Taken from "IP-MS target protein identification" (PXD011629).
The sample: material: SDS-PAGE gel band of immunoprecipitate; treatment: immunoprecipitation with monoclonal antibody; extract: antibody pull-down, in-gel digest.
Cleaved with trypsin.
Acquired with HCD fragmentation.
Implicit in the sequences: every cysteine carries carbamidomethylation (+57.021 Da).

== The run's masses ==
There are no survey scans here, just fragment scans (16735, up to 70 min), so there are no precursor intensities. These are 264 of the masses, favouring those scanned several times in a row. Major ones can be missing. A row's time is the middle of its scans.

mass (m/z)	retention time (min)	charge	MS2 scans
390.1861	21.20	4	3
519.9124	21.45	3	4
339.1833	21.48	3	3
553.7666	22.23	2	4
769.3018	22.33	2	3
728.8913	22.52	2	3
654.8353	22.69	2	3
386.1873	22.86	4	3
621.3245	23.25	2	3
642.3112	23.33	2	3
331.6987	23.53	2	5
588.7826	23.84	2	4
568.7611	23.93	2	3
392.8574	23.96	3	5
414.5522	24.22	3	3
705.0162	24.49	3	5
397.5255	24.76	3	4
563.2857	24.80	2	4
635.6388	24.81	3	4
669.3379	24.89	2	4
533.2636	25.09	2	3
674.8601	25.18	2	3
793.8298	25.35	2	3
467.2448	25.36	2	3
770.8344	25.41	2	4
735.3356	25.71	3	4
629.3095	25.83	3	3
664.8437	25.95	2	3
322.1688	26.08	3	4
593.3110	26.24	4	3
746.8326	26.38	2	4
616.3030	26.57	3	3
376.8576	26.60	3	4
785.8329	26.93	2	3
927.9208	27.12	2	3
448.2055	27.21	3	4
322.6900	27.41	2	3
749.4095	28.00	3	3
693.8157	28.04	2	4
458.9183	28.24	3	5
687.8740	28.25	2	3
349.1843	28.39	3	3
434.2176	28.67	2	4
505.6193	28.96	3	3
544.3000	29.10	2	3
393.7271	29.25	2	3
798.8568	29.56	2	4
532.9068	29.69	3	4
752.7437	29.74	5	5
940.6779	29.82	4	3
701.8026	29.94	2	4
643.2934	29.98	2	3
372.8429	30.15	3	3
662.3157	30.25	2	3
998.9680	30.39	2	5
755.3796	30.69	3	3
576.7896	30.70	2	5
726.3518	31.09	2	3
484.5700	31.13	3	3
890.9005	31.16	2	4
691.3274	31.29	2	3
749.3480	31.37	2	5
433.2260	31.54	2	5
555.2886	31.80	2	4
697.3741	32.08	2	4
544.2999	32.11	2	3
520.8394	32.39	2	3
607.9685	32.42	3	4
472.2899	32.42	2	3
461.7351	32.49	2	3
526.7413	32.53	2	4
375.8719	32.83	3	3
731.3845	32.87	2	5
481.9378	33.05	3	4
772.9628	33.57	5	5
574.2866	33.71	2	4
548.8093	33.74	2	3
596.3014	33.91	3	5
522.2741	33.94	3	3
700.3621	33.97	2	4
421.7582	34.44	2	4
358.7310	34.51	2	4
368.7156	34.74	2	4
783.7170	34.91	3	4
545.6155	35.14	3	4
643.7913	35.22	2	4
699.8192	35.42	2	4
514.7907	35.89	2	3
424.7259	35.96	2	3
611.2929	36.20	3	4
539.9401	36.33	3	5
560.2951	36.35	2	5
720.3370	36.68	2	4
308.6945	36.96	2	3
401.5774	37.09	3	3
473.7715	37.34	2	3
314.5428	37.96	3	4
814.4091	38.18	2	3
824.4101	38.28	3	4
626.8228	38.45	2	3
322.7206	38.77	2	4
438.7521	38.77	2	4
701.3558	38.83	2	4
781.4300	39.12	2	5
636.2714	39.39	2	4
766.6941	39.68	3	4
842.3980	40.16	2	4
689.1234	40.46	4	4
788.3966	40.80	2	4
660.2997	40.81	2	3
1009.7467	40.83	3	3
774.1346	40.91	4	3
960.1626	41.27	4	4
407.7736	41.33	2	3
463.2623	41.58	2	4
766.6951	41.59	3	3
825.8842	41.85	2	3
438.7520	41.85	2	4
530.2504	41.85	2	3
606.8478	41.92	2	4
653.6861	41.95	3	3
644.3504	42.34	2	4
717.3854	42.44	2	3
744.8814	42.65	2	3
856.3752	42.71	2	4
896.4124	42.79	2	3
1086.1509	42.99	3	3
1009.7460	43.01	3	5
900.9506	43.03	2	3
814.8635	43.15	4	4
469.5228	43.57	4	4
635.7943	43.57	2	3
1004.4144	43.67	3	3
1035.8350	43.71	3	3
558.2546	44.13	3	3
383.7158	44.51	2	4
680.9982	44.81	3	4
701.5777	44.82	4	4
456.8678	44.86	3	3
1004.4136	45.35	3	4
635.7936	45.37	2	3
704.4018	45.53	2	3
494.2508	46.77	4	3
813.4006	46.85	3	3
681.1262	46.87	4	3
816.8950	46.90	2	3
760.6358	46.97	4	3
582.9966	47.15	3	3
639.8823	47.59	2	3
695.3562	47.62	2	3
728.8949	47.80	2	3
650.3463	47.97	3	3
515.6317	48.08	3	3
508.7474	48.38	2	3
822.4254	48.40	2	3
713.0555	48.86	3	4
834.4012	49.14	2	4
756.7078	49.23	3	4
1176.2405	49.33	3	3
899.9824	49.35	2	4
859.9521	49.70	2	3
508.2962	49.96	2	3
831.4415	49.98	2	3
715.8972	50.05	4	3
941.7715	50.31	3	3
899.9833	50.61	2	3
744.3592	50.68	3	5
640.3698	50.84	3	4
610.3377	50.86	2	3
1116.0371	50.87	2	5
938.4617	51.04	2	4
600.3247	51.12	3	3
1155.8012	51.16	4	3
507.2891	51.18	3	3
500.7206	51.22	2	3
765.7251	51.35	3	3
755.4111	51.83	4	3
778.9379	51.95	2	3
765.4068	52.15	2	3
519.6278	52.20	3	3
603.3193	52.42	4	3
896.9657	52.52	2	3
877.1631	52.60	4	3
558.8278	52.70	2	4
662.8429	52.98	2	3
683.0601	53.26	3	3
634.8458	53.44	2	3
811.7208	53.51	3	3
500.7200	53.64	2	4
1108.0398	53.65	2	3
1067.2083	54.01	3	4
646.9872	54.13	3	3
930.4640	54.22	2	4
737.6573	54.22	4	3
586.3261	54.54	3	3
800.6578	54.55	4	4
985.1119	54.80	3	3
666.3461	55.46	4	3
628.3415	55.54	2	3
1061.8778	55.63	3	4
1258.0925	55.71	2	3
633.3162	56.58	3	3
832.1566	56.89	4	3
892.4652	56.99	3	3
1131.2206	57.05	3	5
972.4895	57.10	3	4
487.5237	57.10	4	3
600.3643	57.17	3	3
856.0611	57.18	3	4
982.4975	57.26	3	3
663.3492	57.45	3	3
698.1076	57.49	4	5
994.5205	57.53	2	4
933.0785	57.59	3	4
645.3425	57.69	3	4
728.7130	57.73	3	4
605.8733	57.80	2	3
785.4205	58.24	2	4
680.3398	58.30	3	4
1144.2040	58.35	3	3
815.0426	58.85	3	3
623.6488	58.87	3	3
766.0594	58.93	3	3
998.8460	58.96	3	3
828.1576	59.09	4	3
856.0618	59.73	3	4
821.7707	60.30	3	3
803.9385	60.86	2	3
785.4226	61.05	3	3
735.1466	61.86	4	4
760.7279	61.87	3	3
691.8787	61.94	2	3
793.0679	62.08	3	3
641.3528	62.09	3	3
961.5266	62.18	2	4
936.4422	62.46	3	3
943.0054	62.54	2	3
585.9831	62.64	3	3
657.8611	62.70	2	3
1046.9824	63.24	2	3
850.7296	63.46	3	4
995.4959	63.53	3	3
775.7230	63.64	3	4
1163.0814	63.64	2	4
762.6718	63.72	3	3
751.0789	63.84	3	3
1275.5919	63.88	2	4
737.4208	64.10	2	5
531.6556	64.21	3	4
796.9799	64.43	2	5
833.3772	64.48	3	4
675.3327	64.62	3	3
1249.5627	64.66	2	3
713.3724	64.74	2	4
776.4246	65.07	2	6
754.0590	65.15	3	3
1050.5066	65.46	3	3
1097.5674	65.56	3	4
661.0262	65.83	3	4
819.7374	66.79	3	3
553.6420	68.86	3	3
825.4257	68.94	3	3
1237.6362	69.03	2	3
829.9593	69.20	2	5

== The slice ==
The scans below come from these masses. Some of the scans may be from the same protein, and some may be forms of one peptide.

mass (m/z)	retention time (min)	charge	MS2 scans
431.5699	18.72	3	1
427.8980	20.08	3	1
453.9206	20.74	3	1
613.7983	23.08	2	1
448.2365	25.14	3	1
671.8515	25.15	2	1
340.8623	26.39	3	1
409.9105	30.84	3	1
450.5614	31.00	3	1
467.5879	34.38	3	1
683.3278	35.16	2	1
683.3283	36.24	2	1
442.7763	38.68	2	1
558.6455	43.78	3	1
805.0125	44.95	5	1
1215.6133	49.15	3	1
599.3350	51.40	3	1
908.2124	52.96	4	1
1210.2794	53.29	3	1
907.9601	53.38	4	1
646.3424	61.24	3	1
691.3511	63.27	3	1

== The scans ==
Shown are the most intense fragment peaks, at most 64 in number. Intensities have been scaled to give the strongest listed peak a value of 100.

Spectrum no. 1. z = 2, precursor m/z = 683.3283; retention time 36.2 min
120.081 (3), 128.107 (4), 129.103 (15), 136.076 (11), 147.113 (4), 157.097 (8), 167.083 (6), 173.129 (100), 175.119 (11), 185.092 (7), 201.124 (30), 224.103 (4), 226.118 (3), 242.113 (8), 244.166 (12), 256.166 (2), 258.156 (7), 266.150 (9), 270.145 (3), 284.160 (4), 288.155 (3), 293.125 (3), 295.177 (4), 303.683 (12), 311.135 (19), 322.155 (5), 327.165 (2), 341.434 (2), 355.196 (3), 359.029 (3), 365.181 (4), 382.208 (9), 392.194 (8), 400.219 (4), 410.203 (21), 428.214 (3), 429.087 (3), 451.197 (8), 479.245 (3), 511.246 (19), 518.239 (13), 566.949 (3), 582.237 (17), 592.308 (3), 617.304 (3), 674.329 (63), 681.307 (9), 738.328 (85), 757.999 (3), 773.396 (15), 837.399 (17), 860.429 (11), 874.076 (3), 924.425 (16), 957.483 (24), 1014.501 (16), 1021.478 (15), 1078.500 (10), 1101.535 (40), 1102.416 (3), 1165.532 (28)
Peptide call: SISGPSVGVMEM(+15.99)R, 99%
From: Nucleoporin NUP35 (NUP35, Q8NFH5, Homo sapiens)
Peak labels: y1 (175.119), y2 (322.155), y3 (451.197), y4 (582.237), y5 (681.307), y6 (738.328), y7 (837.399), y8 (924.425), y9 (1021.478), y9(2+) (511.246), y10 (1078.500), y11 (1165.532), b2 (201.124), b3 (288.155), y2-64 (258.156), y4-64 (518.239), y5-64 (617.304), y7-64 (773.396), y8-64 (860.429), y9-64 (957.483), y9-64(2+) (479.245), y10-64 (1014.501), y11-64 (1101.535), b3-18 (270.145), b4-18 (327.165), a2 (173.129), p-18(2+) (674.329), internal-VG-28 (129.103), internal-VG (157.097), internal-PS-18 (167.083), internal-PS (185.092), internal-SGP-18 (224.103), internal-SGP (242.113), internal-VGV (256.166), internal-PSV-18 (266.150), internal-PSV (284.160), internal-ISGP (355.196)

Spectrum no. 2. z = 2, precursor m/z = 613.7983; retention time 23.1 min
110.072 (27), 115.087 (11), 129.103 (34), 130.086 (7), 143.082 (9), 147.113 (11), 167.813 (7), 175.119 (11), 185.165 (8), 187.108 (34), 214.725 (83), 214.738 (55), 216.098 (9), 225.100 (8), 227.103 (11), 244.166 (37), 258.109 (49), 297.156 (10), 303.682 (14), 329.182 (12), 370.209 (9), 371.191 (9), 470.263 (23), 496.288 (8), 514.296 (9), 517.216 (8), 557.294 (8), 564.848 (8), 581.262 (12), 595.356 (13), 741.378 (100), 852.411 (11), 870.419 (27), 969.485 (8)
Peptide call: AADVEPSSPEPK, 99%
From: Nuclear pore complex-interacting protein family member B11 (NPIPB11, E5RHQ5, Homo sapiens) (or a close relative)
Peak labels: y1 (147.113), y2 (244.166), y4 (470.263), y5 (557.294), y7 (741.378), y7(2+) (371.191), y8 (870.419), y9 (969.485), b2 (143.082), b3 (258.109), y1-18 (129.103), y1-17 (130.086), y8-18 (852.411), a2 (115.087), internal-EP (227.103)

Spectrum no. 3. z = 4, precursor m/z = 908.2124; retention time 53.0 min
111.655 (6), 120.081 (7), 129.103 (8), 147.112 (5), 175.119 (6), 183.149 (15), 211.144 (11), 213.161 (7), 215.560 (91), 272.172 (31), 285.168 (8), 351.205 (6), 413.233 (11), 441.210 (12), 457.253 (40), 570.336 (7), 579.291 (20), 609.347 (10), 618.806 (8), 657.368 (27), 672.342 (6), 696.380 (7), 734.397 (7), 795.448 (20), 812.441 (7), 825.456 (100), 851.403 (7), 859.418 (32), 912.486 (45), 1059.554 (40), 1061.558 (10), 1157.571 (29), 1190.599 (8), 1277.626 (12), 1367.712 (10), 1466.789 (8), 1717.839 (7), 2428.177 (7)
Peptide call: RQPNISVM(+15.99)QSPLVGVTSTPGTGQSMFSPASIGQPR as its M+1 isotope, 99%
From: Nucleoporin NUP35 (NUP35, Q8NFH5, Homo sapiens)
Peak labels: y1 (175.119), y2 (272.172), y4 (457.253), y5 (570.336), y6 (657.368), y8 (825.456), y8(2+) (413.233), y9 (912.486), y10 (1059.554), y11 (1190.599), y12 (1277.626), y17 (1717.839), y17(2+) (859.418), b2 (285.168), b5 (609.347), b6 (696.380), b7 (795.448), b10 (1157.571), b10(2+) (579.291), b12 (1367.712), b13 (1466.789), b11-18(2+) (618.806), internal-PL-28 (183.149), internal-PL (211.144), internal-LV (213.161), internal-PGTGQ (441.210), imm F (120.081)

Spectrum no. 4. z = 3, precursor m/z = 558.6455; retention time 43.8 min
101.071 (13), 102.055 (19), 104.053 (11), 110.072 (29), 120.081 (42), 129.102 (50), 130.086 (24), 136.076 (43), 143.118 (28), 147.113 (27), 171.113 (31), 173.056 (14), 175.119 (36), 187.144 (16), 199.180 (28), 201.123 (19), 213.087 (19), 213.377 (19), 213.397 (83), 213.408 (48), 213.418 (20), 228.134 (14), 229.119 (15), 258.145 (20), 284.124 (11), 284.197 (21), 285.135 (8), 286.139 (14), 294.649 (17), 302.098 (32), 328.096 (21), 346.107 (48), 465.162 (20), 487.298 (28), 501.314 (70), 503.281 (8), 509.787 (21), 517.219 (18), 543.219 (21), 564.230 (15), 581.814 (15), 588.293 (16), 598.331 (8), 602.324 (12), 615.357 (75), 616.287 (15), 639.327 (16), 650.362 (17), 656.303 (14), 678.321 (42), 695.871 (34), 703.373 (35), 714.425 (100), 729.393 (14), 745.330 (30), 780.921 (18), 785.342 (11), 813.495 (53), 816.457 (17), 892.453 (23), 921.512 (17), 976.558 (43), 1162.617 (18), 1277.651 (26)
Peptide call: IGIIDGEYVVNPTRK, 99%
From: Polyribonucleotide nucleotidyltransferase 1, mitochondrial (PNPT1, Q8TCS8, Homo sapiens)
Peak labels: y1 (147.113), y4 (501.314), y5 (615.357), y6 (714.425), y7 (813.495), y8 (976.558), y10 (1162.617), y10(2+) (581.814), y11 (1277.651), y11(2+) (639.327), y12(2+) (695.871), y14(2+) (780.921), b2 (171.113), b3 (284.197), y1-18 (129.102), y1-17 (130.086), y5-17 (598.331), a2 (143.118), internal-IDG (286.139), internal-DGE (302.098), internal-DGEY (465.162), imm E (102.055), imm Y (136.076)

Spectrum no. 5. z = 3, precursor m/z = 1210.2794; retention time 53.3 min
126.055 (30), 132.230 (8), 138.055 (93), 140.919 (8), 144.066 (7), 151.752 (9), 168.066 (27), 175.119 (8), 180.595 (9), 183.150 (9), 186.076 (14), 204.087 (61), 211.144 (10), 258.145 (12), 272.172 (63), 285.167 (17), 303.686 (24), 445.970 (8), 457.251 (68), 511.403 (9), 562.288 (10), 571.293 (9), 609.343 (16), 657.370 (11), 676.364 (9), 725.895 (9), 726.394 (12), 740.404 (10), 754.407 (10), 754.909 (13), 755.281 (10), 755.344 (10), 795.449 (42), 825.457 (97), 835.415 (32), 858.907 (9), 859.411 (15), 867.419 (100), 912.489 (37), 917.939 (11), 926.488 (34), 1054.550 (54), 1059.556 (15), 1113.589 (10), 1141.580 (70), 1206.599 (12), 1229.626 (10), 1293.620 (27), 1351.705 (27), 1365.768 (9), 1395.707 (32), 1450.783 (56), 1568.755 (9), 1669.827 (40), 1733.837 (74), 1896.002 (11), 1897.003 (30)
Peptide call: RQPNISVMQSPLVGVTSTPGTGQSM(+15.99)FSPASIGQPR, 99%
From: Nucleoporin NUP35 (NUP35, Q8NFH5, Homo sapiens)
Peak labels: y1 (175.119), y2 (272.172), y4 (457.251), y6 (657.370), y8 (825.457), y9 (912.489), y10 (1059.556), y11 (1206.599), y12 (1293.620), y17 (1733.837), y17(2+) (867.419), y18(2+) (917.939), b2 (285.167), b5 (609.343), b7 (795.449), b8 (926.488), b9 (1054.550), b10 (1141.580), b10(2+) (571.293), b12 (1351.705), b12(2+) (676.364), b13 (1450.783), b13(2+) (725.895), b14(2+) (754.407), b18 (1896.002), y12-64 (1229.626), y17-64 (1669.827), y17-64(2+) (835.415), y17-17(2+) (858.907), b10-18(2+) (562.288), a10 (1113.589), internal-PL-28 (183.150), internal-PL (211.144), internal-GVT (258.145), b13(2+) iso1 (726.394), b14(2+) iso1 (754.909), y17-17(2+) iso1 (859.411)

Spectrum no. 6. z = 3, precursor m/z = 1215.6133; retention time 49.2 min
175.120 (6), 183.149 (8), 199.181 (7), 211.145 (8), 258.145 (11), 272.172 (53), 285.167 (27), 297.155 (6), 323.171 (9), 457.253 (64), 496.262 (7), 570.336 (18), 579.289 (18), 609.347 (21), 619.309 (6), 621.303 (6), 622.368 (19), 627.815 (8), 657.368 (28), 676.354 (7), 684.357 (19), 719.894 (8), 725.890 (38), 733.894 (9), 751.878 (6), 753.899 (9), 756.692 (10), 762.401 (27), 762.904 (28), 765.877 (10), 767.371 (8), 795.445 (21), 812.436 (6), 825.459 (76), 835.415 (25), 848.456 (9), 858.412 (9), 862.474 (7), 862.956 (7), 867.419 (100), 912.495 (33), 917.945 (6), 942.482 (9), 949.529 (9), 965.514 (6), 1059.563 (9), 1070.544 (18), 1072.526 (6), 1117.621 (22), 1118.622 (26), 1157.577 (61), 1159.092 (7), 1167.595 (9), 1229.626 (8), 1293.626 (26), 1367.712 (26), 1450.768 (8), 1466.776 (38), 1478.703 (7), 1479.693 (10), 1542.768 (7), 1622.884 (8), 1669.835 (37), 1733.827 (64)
Relative to scan 5, the neutral mass is about 16.00 Da heavier. Shared peaks include scan 5's y6, y8, y9, y10, y12, y17, y17(2+) and y18(2+). Moved by the same mass, divided by the ion's charge: that scan's b8 to 942.482, b9 to 1070.544, b10 to 1157.577, b10(2+) to 579.289, b12 to 1367.712.
Peptide call: RQPNISVM(+15.99)QSPLVGVTSTPGTGQSM(+15.99)FSPASIGQPR, 99%
From: Nucleoporin NUP35 (NUP35, Q8NFH5, Homo sapiens)
Peak labels: y1 (175.120), y2 (272.172), y4 (457.253), y5 (570.336), y6 (657.368), y8 (825.459), y9 (912.495), y10 (1059.563), y12 (1293.626), y14 (1478.703), y17 (1733.827), y17(2+) (867.419), y18(2+) (917.945), b2 (285.167), b4 (496.262), b5 (609.347), b7 (795.445), b8 (942.482), b9 (1070.544), b10 (1157.577), b10(2+) (579.289), b11(2+) (627.815), b12 (1367.712), b12(2+) (684.357), b13 (1466.776), b13(2+) (733.894), b14(2+) (762.401), b15 (1622.884), b16(2+) (862.474), y12-64 (1229.626), y17-64 (1669.835), y17-64(2+) (835.415), y17-18(2+) (858.412), b11-17(2+) (619.309), b14-17(2+) (753.899), b23-18(2+) (1167.595), internal-PL-28 (183.149), internal-PL (211.145), internal-GVT (258.145), b14(2+) iso1 (762.904), y14 iso1 (1479.693)

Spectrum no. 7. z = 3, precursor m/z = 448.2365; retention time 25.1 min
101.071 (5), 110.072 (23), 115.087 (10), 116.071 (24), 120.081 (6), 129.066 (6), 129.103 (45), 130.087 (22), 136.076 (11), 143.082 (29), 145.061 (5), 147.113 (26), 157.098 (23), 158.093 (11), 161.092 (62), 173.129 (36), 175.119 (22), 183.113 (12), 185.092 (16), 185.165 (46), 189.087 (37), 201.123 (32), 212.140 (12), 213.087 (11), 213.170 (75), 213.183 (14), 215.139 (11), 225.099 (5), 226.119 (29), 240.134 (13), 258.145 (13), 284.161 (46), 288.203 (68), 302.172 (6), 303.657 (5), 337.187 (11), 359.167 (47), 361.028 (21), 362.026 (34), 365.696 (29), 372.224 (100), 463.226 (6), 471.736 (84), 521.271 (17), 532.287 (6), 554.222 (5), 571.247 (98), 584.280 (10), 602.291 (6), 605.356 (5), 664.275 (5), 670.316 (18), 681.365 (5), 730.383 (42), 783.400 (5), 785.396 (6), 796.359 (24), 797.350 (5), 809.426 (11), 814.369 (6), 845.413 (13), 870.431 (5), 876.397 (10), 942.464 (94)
Peptide call: TSLVPDSRDPQK, 99%
From: Arf-GAP domain and FG repeat-containing protein 2 (AGFG2, O95081, Homo sapiens)
Peak labels: y1 (147.113), y3 (372.224), y6 (730.383), y6(2+) (365.696), y7 (845.413), y8 (942.464), y8(2+) (471.736), y9(2+) (521.271), b2 (189.087), b3 (302.172), y1-18 (129.103), y1-17 (130.087), y2-17 (258.145), y8-17(2+) (463.226), b3-18 (284.161), a2 (161.092), internal-DSR (359.167), internal-PDSRD (571.247), imm Q (101.071)

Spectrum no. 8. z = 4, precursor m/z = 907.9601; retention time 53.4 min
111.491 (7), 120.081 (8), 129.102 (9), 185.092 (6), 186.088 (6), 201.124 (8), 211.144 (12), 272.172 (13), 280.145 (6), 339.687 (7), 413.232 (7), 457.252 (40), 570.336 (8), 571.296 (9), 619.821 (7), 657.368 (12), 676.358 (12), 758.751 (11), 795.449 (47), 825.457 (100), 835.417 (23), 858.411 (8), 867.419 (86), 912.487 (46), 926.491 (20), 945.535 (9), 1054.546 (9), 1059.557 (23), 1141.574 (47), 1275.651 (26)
The same neutral mass as scan 5, at another charge and at about the same time. Recurring here: that scan's b12(2+), y2, y4, y6, y8, y9, y10 and y17(2+).
Peptide call: RQPNISVMQSPLVGVTSTPGTGQSM(+15.99)FSPASIGQPR, 90%
From: Nucleoporin NUP35 (NUP35, Q8NFH5, Homo sapiens)
Peak labels: y2 (272.172), y4 (457.252), y5 (570.336), y6 (657.368), y8 (825.457), y8(2+) (413.232), y9 (912.487), y10 (1059.557), y17(2+) (867.419), b7 (795.449), b8 (926.491), b9 (1054.546), b10 (1141.574), b10(2+) (571.296), b11(2+) (619.821), b12(2+) (676.358), y17-64(2+) (835.417), y17-18(2+) (858.411), b6-18(2+) (339.687), internal-SP (185.092), internal-GQ (186.088), internal-IS (201.124), internal-PL (211.144), imm F (120.081)

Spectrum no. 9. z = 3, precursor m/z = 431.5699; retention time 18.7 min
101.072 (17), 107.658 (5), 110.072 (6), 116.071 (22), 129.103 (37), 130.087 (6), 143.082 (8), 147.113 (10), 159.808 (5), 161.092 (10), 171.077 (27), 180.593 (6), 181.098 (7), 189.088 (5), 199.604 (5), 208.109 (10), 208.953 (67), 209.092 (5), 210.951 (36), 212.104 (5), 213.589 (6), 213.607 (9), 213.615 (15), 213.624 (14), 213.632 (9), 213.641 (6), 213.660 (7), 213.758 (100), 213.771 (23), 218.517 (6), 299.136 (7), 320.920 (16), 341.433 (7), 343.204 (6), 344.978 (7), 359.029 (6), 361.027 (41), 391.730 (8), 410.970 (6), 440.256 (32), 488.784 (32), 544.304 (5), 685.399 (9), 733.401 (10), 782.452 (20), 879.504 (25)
Peptide call: STQPPPHSSVKK, 99%
From: Arf-GAP domain and FG repeat-containing protein 2 (AGFG2, O95081, Homo sapiens)
Peak labels: y1 (147.113), y6 (685.399), y6(2+) (343.204), y7 (782.452), y7(2+) (391.730), y8 (879.504), y8(2+) (440.256), y9(2+) (488.784), b2 (189.088), y1-18 (129.103), y1-17 (130.087), y10-17(2+) (544.304), b2-18 (171.077), b3-18 (299.136), a2 (161.092), imm Q (101.072), imm H (110.072)

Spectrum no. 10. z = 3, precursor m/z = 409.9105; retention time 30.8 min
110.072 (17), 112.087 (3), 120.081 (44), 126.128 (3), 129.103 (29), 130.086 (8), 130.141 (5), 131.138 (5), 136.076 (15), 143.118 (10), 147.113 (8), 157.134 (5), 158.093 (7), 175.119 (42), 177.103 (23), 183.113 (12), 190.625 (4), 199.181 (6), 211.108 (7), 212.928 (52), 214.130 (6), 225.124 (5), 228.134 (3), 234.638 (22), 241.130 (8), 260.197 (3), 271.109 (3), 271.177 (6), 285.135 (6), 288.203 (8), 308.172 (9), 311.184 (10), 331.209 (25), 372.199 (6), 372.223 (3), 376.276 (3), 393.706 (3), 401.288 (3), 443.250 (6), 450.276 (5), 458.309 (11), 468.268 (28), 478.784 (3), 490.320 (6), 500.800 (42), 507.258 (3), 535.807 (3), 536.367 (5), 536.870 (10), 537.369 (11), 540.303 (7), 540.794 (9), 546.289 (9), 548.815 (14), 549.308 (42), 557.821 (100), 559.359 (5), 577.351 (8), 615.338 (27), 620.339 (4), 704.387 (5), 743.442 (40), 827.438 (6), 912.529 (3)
Peptide call: LNTRPSTGLLR, 99%
From: Histone-lysine N-methyltransferase, H3 lysine-79 specific (DOT1L, Q8TEK3, Homo sapiens)
Peak labels: y1 (175.119), y2 (288.203), y3 (401.288), y4 (458.309), y5 (559.359), y7 (743.442), y7(2+) (372.223), y8(2+) (450.276), y9(2+) (500.800), y10(2+) (557.821), b2 (228.134), b8 (827.438), y1-17 (158.093), y2-17 (271.177), y10-18(2+) (548.815), y10-17(2+) (549.308), b2-17 (211.108), internal-NTR (372.199), imm R-17 (112.087)

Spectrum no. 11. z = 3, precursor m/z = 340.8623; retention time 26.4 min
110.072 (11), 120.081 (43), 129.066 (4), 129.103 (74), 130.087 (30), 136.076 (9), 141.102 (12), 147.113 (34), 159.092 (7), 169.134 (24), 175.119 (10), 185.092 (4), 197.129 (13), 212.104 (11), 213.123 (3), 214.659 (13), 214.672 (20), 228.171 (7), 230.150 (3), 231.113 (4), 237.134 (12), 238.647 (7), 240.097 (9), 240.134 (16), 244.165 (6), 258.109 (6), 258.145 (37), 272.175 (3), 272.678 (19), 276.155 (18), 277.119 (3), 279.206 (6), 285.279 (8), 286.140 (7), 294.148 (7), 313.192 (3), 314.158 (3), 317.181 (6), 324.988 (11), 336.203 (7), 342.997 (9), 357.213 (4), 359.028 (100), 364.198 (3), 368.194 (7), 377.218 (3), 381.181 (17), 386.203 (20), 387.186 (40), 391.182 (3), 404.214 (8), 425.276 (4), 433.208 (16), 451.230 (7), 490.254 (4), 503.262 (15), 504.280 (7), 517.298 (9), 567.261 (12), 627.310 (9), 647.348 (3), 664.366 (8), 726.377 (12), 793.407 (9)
Peptide call: VKEFLQEK, 99%
From: Arf-GAP domain and FG repeat-containing protein 2 (AGFG2, O95081, Homo sapiens) (or a close relative)
Peak labels: y1 (147.113), y2 (276.155), y3 (404.214), y4 (517.298), y5 (664.366), y6 (793.407), b2 (228.171), b3 (357.213), b4 (504.280), y1-18 (129.103), y1-17 (130.087), y2-18 (258.145), y3-18 (386.203), y3-17 (387.186), imm F (120.081)
Probably mixed in: VPVVHVDEK [z=3] - b2 (197.129), y3 (391.182), y4 (490.254), y5 (627.310), y6 (726.377)

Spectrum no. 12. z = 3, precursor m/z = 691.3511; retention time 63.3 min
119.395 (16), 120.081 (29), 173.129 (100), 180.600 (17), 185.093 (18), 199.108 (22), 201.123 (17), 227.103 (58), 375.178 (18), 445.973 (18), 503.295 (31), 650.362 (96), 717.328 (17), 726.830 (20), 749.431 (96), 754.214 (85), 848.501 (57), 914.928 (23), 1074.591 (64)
Peptide call: SISMTTFTEPEVVFLQSR, 90%
From: Arf-GAP domain and FG repeat-containing protein 2 (AGFG2, O95081, Homo sapiens)
Peak labels: y4 (503.295), y5 (650.362), y6 (749.431), y7 (848.501), y9 (1074.591), b2 (201.123), a2 (173.129), internal-EP-28 (199.108), internal-EP (227.103), imm F (120.081)

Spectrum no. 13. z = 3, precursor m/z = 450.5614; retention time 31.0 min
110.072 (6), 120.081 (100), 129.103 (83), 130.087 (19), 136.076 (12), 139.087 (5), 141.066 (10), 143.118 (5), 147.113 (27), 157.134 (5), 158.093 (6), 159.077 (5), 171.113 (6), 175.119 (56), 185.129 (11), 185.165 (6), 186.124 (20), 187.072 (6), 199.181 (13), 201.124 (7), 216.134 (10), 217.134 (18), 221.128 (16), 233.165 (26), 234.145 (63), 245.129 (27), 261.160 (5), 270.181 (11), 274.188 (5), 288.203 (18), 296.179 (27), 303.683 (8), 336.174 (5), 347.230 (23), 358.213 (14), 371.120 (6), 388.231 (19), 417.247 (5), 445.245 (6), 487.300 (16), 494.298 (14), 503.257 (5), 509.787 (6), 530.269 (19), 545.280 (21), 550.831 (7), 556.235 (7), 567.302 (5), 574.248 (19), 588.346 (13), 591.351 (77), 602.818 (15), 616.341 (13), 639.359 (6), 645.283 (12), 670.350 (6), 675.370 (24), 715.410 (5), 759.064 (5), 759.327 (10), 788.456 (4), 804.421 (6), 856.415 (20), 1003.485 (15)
Peptide call: GKEGSDANPFLSK, 99%
From: Histone-lysine N-methyltransferase, H3 lysine-79 specific (DOT1L, Q8TEK3, Homo sapiens)
Peak labels: y1 (147.113), y2 (234.145), y3 (347.230), y4 (494.298), y5 (591.351), y5(2+) (296.179), b2 (186.124), b6 (574.248), b7 (645.283), b8 (759.327), y1-18 (129.103), y1-17 (130.087), y2-18 (216.134), b6-18 (556.235), internal-PFL (358.213), internal-PFLS (445.245), imm F (120.081)

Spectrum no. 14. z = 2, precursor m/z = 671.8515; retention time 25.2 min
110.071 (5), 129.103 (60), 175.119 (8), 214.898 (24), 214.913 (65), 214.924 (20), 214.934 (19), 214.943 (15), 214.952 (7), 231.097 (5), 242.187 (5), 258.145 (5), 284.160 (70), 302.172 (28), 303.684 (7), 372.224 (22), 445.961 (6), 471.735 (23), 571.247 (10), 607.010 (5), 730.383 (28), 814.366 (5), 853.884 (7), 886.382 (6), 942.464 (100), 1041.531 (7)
The same neutral mass as scan 7, in a different charge state and at about the same time. Recurring here: that scan's b3, y3, y6, y8 and y8(2+).
Peptide call: TSLVPDSRDPQK, 90%
From: Arf-GAP domain and FG repeat-containing protein 2 (AGFG2, O95081, Homo sapiens)
Peak labels: y3 (372.224), y6 (730.383), y8 (942.464), y8(2+) (471.735), y9 (1041.531), b3 (302.172), y1-18 (129.103), y2-17 (258.145), b3-18 (284.160), internal-PDSRD (571.247)

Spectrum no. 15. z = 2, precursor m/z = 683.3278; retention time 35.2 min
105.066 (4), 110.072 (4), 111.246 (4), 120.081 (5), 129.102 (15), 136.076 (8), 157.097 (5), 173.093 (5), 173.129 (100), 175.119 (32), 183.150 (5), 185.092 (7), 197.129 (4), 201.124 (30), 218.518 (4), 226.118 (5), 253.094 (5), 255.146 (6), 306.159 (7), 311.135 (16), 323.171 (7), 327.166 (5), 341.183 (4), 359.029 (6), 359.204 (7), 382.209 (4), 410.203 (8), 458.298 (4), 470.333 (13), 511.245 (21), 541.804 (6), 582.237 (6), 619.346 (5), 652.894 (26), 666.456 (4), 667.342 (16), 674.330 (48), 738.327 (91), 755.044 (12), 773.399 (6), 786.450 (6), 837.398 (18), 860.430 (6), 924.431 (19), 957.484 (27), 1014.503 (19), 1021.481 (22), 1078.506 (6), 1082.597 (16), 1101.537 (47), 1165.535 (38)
The same precursor as scan 1. A modification may sit on another residue here, which would move the fragments between the two sites. Recurring here: scan 1's y4, y6, y7, y8, y9, y9(2+), y10 and y11.
Peptide call: SISGPSVGVM(+15.99)EMR, 90%; or SISGPSVGVMEM(+15.99)R, 5%
From: Nucleoporin NUP35 (NUP35, Q8NFH5, Homo sapiens)
Peak labels, taking the likeliest candidate: y1 (175.119), y2 (306.159), y4 (582.237), y6 (738.327), y7 (837.398), y8 (924.431), y9 (1021.481), y9(2+) (511.245), y10 (1078.506), y11 (1165.535), b2 (201.124), y7-64 (773.399), y8-64 (860.430), y9-64 (957.484), y10-64 (1014.503), y11-64 (1101.537), b4-18 (327.166), b8-18 (667.342), a2 (173.129), p-18(2+) (674.330), internal-VG-28 (129.102), internal-VG (157.097), internal-PS (185.092), internal-GPSV (341.183)

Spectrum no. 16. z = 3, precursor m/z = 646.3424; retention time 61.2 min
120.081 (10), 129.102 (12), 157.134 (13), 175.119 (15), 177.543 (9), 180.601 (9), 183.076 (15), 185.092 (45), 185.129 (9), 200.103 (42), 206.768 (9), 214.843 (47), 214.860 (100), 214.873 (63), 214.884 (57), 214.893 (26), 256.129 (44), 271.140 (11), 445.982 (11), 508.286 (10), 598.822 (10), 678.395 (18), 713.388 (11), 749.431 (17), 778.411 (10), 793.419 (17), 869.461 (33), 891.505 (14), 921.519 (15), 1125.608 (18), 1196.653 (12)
Peptide call: AQALEDLAGFKELFQTR, 90%
From: Proliferation marker protein Ki-67 (MKI67, P46013, Homo sapiens)
Peak labels: y1 (175.119), y6 (793.419), y7 (921.519), y9 (1125.608), y10 (1196.653), y10(2+) (598.822), y15(2+) (869.461), b2 (200.103), b3 (271.140), b2-17 (183.076), imm F (120.081)

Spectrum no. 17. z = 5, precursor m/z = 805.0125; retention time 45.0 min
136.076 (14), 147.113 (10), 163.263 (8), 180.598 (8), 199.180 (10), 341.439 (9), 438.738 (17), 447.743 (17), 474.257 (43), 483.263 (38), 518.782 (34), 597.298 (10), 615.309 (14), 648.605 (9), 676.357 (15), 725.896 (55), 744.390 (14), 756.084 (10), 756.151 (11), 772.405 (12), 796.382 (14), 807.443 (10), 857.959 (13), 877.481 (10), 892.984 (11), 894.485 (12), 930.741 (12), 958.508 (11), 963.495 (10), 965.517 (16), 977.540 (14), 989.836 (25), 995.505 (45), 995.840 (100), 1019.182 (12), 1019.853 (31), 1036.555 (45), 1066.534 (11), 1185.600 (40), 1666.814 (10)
Peptide call: no confident match

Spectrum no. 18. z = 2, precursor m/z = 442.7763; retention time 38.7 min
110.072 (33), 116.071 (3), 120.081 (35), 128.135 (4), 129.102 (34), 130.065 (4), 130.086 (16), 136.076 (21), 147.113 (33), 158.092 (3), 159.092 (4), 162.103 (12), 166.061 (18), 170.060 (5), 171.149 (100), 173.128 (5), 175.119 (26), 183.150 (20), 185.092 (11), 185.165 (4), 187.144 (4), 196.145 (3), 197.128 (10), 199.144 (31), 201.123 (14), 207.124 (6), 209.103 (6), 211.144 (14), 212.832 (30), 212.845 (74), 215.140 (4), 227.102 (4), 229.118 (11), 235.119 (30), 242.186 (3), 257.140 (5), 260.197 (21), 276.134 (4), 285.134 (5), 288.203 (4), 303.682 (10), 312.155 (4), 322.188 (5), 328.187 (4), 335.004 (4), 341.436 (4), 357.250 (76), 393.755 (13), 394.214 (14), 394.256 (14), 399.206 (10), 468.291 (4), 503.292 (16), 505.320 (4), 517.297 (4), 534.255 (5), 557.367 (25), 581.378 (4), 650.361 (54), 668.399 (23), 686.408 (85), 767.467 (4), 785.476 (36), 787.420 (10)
Peptide call: VVELSPLK, 99%
From: Histone-lysine N-methyltransferase, H3 lysine-79 specific (DOT1L, Q8TEK3, Homo sapiens)
Peak labels: y1 (147.113), y2 (260.197), y3 (357.250), y5 (557.367), y6 (686.408), y7 (785.476), b2 (199.144), b3 (328.187), y1-18 (129.102), y1-17 (130.086), y2-18 (242.186), y6-18 (668.399), y7-18 (767.467), a2 (171.149), internal-LS-28 (173.128), internal-PL-28 (183.150), internal-SP (185.092), internal-LS (201.123), internal-PL (211.144), internal-VE (229.118)

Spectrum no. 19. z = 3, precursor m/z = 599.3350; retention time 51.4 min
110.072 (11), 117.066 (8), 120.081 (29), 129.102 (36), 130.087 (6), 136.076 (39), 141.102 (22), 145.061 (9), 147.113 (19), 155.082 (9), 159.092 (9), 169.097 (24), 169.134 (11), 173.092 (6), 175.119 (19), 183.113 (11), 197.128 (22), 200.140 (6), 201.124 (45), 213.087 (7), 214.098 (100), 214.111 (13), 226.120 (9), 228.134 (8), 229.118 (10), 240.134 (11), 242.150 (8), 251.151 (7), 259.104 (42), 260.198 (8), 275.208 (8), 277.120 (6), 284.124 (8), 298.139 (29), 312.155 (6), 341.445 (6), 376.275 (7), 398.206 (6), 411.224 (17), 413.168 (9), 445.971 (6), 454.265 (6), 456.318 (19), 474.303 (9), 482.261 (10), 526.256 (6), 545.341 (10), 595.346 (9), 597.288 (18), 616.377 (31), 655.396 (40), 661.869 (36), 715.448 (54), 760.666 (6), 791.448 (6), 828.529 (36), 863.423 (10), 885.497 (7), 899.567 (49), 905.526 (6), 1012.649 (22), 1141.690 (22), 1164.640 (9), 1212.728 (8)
Peptide call: SGNLDPAELAIVAAAQKK, 99%
From: Valine--tRNA ligase, mitochondrial (VARS2, Q5ST30, Homo sapiens)
Peak labels: y1 (147.113), y2 (275.208), y4 (474.303), y5 (545.341), y6 (616.377), y7 (715.448), y8 (828.529), y9 (899.567), y10 (1012.649), y11 (1141.690), y12 (1212.728), y13(2+) (655.396), b2 (145.061), b3 (259.104), y1-18 (129.102), y1-17 (130.087), a2 (117.066), internal-VAA (242.150), internal-DPA (284.124), internal-PAE (298.139), internal-PAEL (411.224), internal-DPAE (413.168), internal-PAELA (482.261), internal-PAELAI (595.346)

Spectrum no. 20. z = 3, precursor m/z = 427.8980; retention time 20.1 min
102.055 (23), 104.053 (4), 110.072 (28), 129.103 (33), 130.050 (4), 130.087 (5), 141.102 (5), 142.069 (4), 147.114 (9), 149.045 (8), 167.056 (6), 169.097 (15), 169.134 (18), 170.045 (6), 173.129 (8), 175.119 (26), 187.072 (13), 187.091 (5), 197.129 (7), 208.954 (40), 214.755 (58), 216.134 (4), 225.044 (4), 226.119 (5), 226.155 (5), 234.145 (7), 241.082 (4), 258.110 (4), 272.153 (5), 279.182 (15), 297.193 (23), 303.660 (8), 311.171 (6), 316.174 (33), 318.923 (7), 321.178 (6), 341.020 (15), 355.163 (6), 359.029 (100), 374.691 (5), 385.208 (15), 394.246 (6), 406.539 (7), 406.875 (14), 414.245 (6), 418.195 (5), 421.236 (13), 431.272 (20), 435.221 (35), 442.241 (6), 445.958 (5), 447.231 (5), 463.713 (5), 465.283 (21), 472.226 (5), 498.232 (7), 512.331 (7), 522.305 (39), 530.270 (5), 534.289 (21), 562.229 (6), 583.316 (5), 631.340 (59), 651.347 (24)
Peptide call: KPAPAGEPVNSSK, 99%
From: Histone-lysine N-methyltransferase, H3 lysine-79 specific (DOT1L, Q8TEK3, Homo sapiens)
Peak labels: y1 (147.114), y2 (234.145), y3 (321.178), y4 (435.221), y5 (534.289), y6 (631.340), y6(2+) (316.174), b2 (226.155), b3 (297.193), b4 (394.246), b5 (465.283), b6 (522.305), b7 (651.347), y1-18 (129.103), y1-17 (130.087), y2-18 (216.134), y4-17 (418.195), b3-18 (279.182), internal-PAG (226.119), internal-AGE (258.110), internal-PVN (311.171), internal-PAGE (355.163), imm E (102.055)

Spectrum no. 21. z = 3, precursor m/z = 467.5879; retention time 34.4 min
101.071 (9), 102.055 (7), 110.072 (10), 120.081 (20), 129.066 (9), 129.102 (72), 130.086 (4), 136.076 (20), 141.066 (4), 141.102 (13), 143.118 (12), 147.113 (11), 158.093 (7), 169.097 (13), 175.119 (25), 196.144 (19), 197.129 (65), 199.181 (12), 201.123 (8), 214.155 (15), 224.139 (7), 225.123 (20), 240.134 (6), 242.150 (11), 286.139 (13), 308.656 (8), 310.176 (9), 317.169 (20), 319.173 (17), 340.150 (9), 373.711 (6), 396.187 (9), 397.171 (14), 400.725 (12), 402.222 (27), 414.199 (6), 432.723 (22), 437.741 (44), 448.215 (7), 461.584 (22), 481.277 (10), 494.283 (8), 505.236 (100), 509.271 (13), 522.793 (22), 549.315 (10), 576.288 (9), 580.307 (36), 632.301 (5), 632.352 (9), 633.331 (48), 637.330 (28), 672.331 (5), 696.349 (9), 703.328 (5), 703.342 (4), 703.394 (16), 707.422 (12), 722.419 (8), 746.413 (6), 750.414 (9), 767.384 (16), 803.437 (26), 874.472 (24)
Peptide call: QLDGLAGLKGEGSR, 99%
From: Histone-lysine N-methyltransferase, H3 lysine-79 specific (DOT1L, Q8TEK3, Homo sapiens)
Peak labels: y1 (175.119), y3 (319.173), y4 (448.215), y5 (505.236), y6 (633.331), y6(2+) (317.169), y7 (746.413), y7(2+) (373.711), y8 (803.437), y8(2+) (402.222), y9 (874.472), y9(2+) (437.741), y10(2+) (494.283), y11(2+) (522.793), y12(2+) (580.307), b2 (242.150), b4 (414.199), y1-17 (158.093), y6-17(2+) (308.656), b2-18 (224.139), b2-17 (225.123), b3-17 (340.150), b4-18 (396.187), b4-17 (397.171), b5-18 (509.271), b7-18 (637.330), b8-18 (750.414), a1 (101.071), a2 (214.155), p-18(3+) (461.584), internal-AG (129.066), internal-LDG (286.139), imm E (102.055)

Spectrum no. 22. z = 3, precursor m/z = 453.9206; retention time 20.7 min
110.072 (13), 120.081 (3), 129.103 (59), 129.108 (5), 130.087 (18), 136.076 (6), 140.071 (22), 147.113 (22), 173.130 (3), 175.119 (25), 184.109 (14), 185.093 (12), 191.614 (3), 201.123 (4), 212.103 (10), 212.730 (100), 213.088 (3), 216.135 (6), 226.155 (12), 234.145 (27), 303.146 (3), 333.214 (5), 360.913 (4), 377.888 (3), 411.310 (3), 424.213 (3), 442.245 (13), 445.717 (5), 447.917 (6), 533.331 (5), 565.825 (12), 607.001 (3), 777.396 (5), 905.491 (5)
Peptide call: QTPKKDESLVSK, 99%
From: Nucleoporin NUP35 (NUP35, Q8NFH5, Homo sapiens)
Peak labels: y1 (147.113), y2 (234.145), y3 (333.214), y5 (533.331), y7 (777.396), y8 (905.491), y10(2+) (565.825), y1-18 (129.103), y1-17 (130.087), y2-18 (216.135), b2-18 (212.103), b2-17 (213.088), p-18(3+) (447.917)

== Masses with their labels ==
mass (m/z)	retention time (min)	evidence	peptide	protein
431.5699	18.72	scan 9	STQPPPHSSVKK	AGFG2
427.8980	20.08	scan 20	KPAPAGEPVNSSK	DOT1L
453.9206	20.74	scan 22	QTPKKDESLVSK	NUP35
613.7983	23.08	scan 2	AADVEPSSPEPK	NPIPB11 (or a close relative)
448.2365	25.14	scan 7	TSLVPDSRDPQK	AGFG2
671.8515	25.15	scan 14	TSLVPDSRDPQK	AGFG2
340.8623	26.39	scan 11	VKEFLQEK	AGFG2 (or a close relative)
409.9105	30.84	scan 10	LNTRPSTGLLR	DOT1L
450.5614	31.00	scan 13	GKEGSDANPFLSK	DOT1L
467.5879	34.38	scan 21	QLDGLAGLKGEGSR	DOT1L
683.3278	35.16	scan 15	SISGPSVGVM(+15.99)EMR (site uncertain)	NUP35
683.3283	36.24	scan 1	SISGPSVGVMEM(+15.99)R	NUP35
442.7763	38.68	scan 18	VVELSPLK	DOT1L
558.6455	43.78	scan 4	IGIIDGEYVVNPTRK	PNPT1
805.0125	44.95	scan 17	unknown	-
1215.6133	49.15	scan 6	RQPNISVM(+15.99)QSPLVGVTSTPGTGQSM(+15.99)FSPASIGQPR	NUP35
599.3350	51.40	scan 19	SGNLDPAELAIVAAAQKK	VARS2
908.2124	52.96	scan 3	RQPNISVM(+15.99)QSPLVGVTSTPGTGQSMFSPASIGQPR as its M+1 isotope	NUP35
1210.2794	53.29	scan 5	RQPNISVMQSPLVGVTSTPGTGQSM(+15.99)FSPASIGQPR	NUP35
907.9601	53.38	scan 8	RQPNISVMQSPLVGVTSTPGTGQSM(+15.99)FSPASIGQPR	NUP35
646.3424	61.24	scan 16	AQALEDLAGFKELFQTR	MKI67
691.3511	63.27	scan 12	SISMTTFTEPEVVFLQSR	AGFG2

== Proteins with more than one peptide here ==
- Scans 1, 3, 5, 6, 8, 15 and 22: 3 peptides of Nucleoporin NUP35 (NUP35, Q8NFH5, Homo sapiens). These scans cover residues 53-65, 112-146 and 307-318 of its 326 residues.
- Scans 7, 9, 11, 12 and 14: 4 peptides of Arf-GAP domain and FG repeat-containing protein 2 (AGFG2, O95081, Homo sapiens). These scans cover residues 85-102, 119-138 and 209-220 of its 481 residues. 1 of the peptides could also come from a close relative.
- Scans 10, 13, 18, 20 and 21: 5 peptides of Histone-lysine N-methyltransferase, H3 lysine-79 specific (DOT1L, Q8TEK3, Homo sapiens). These scans cover residues 98-108, 293-300, 1228-1240, 1358-1370 and 1372-1385 of its 1537 residues.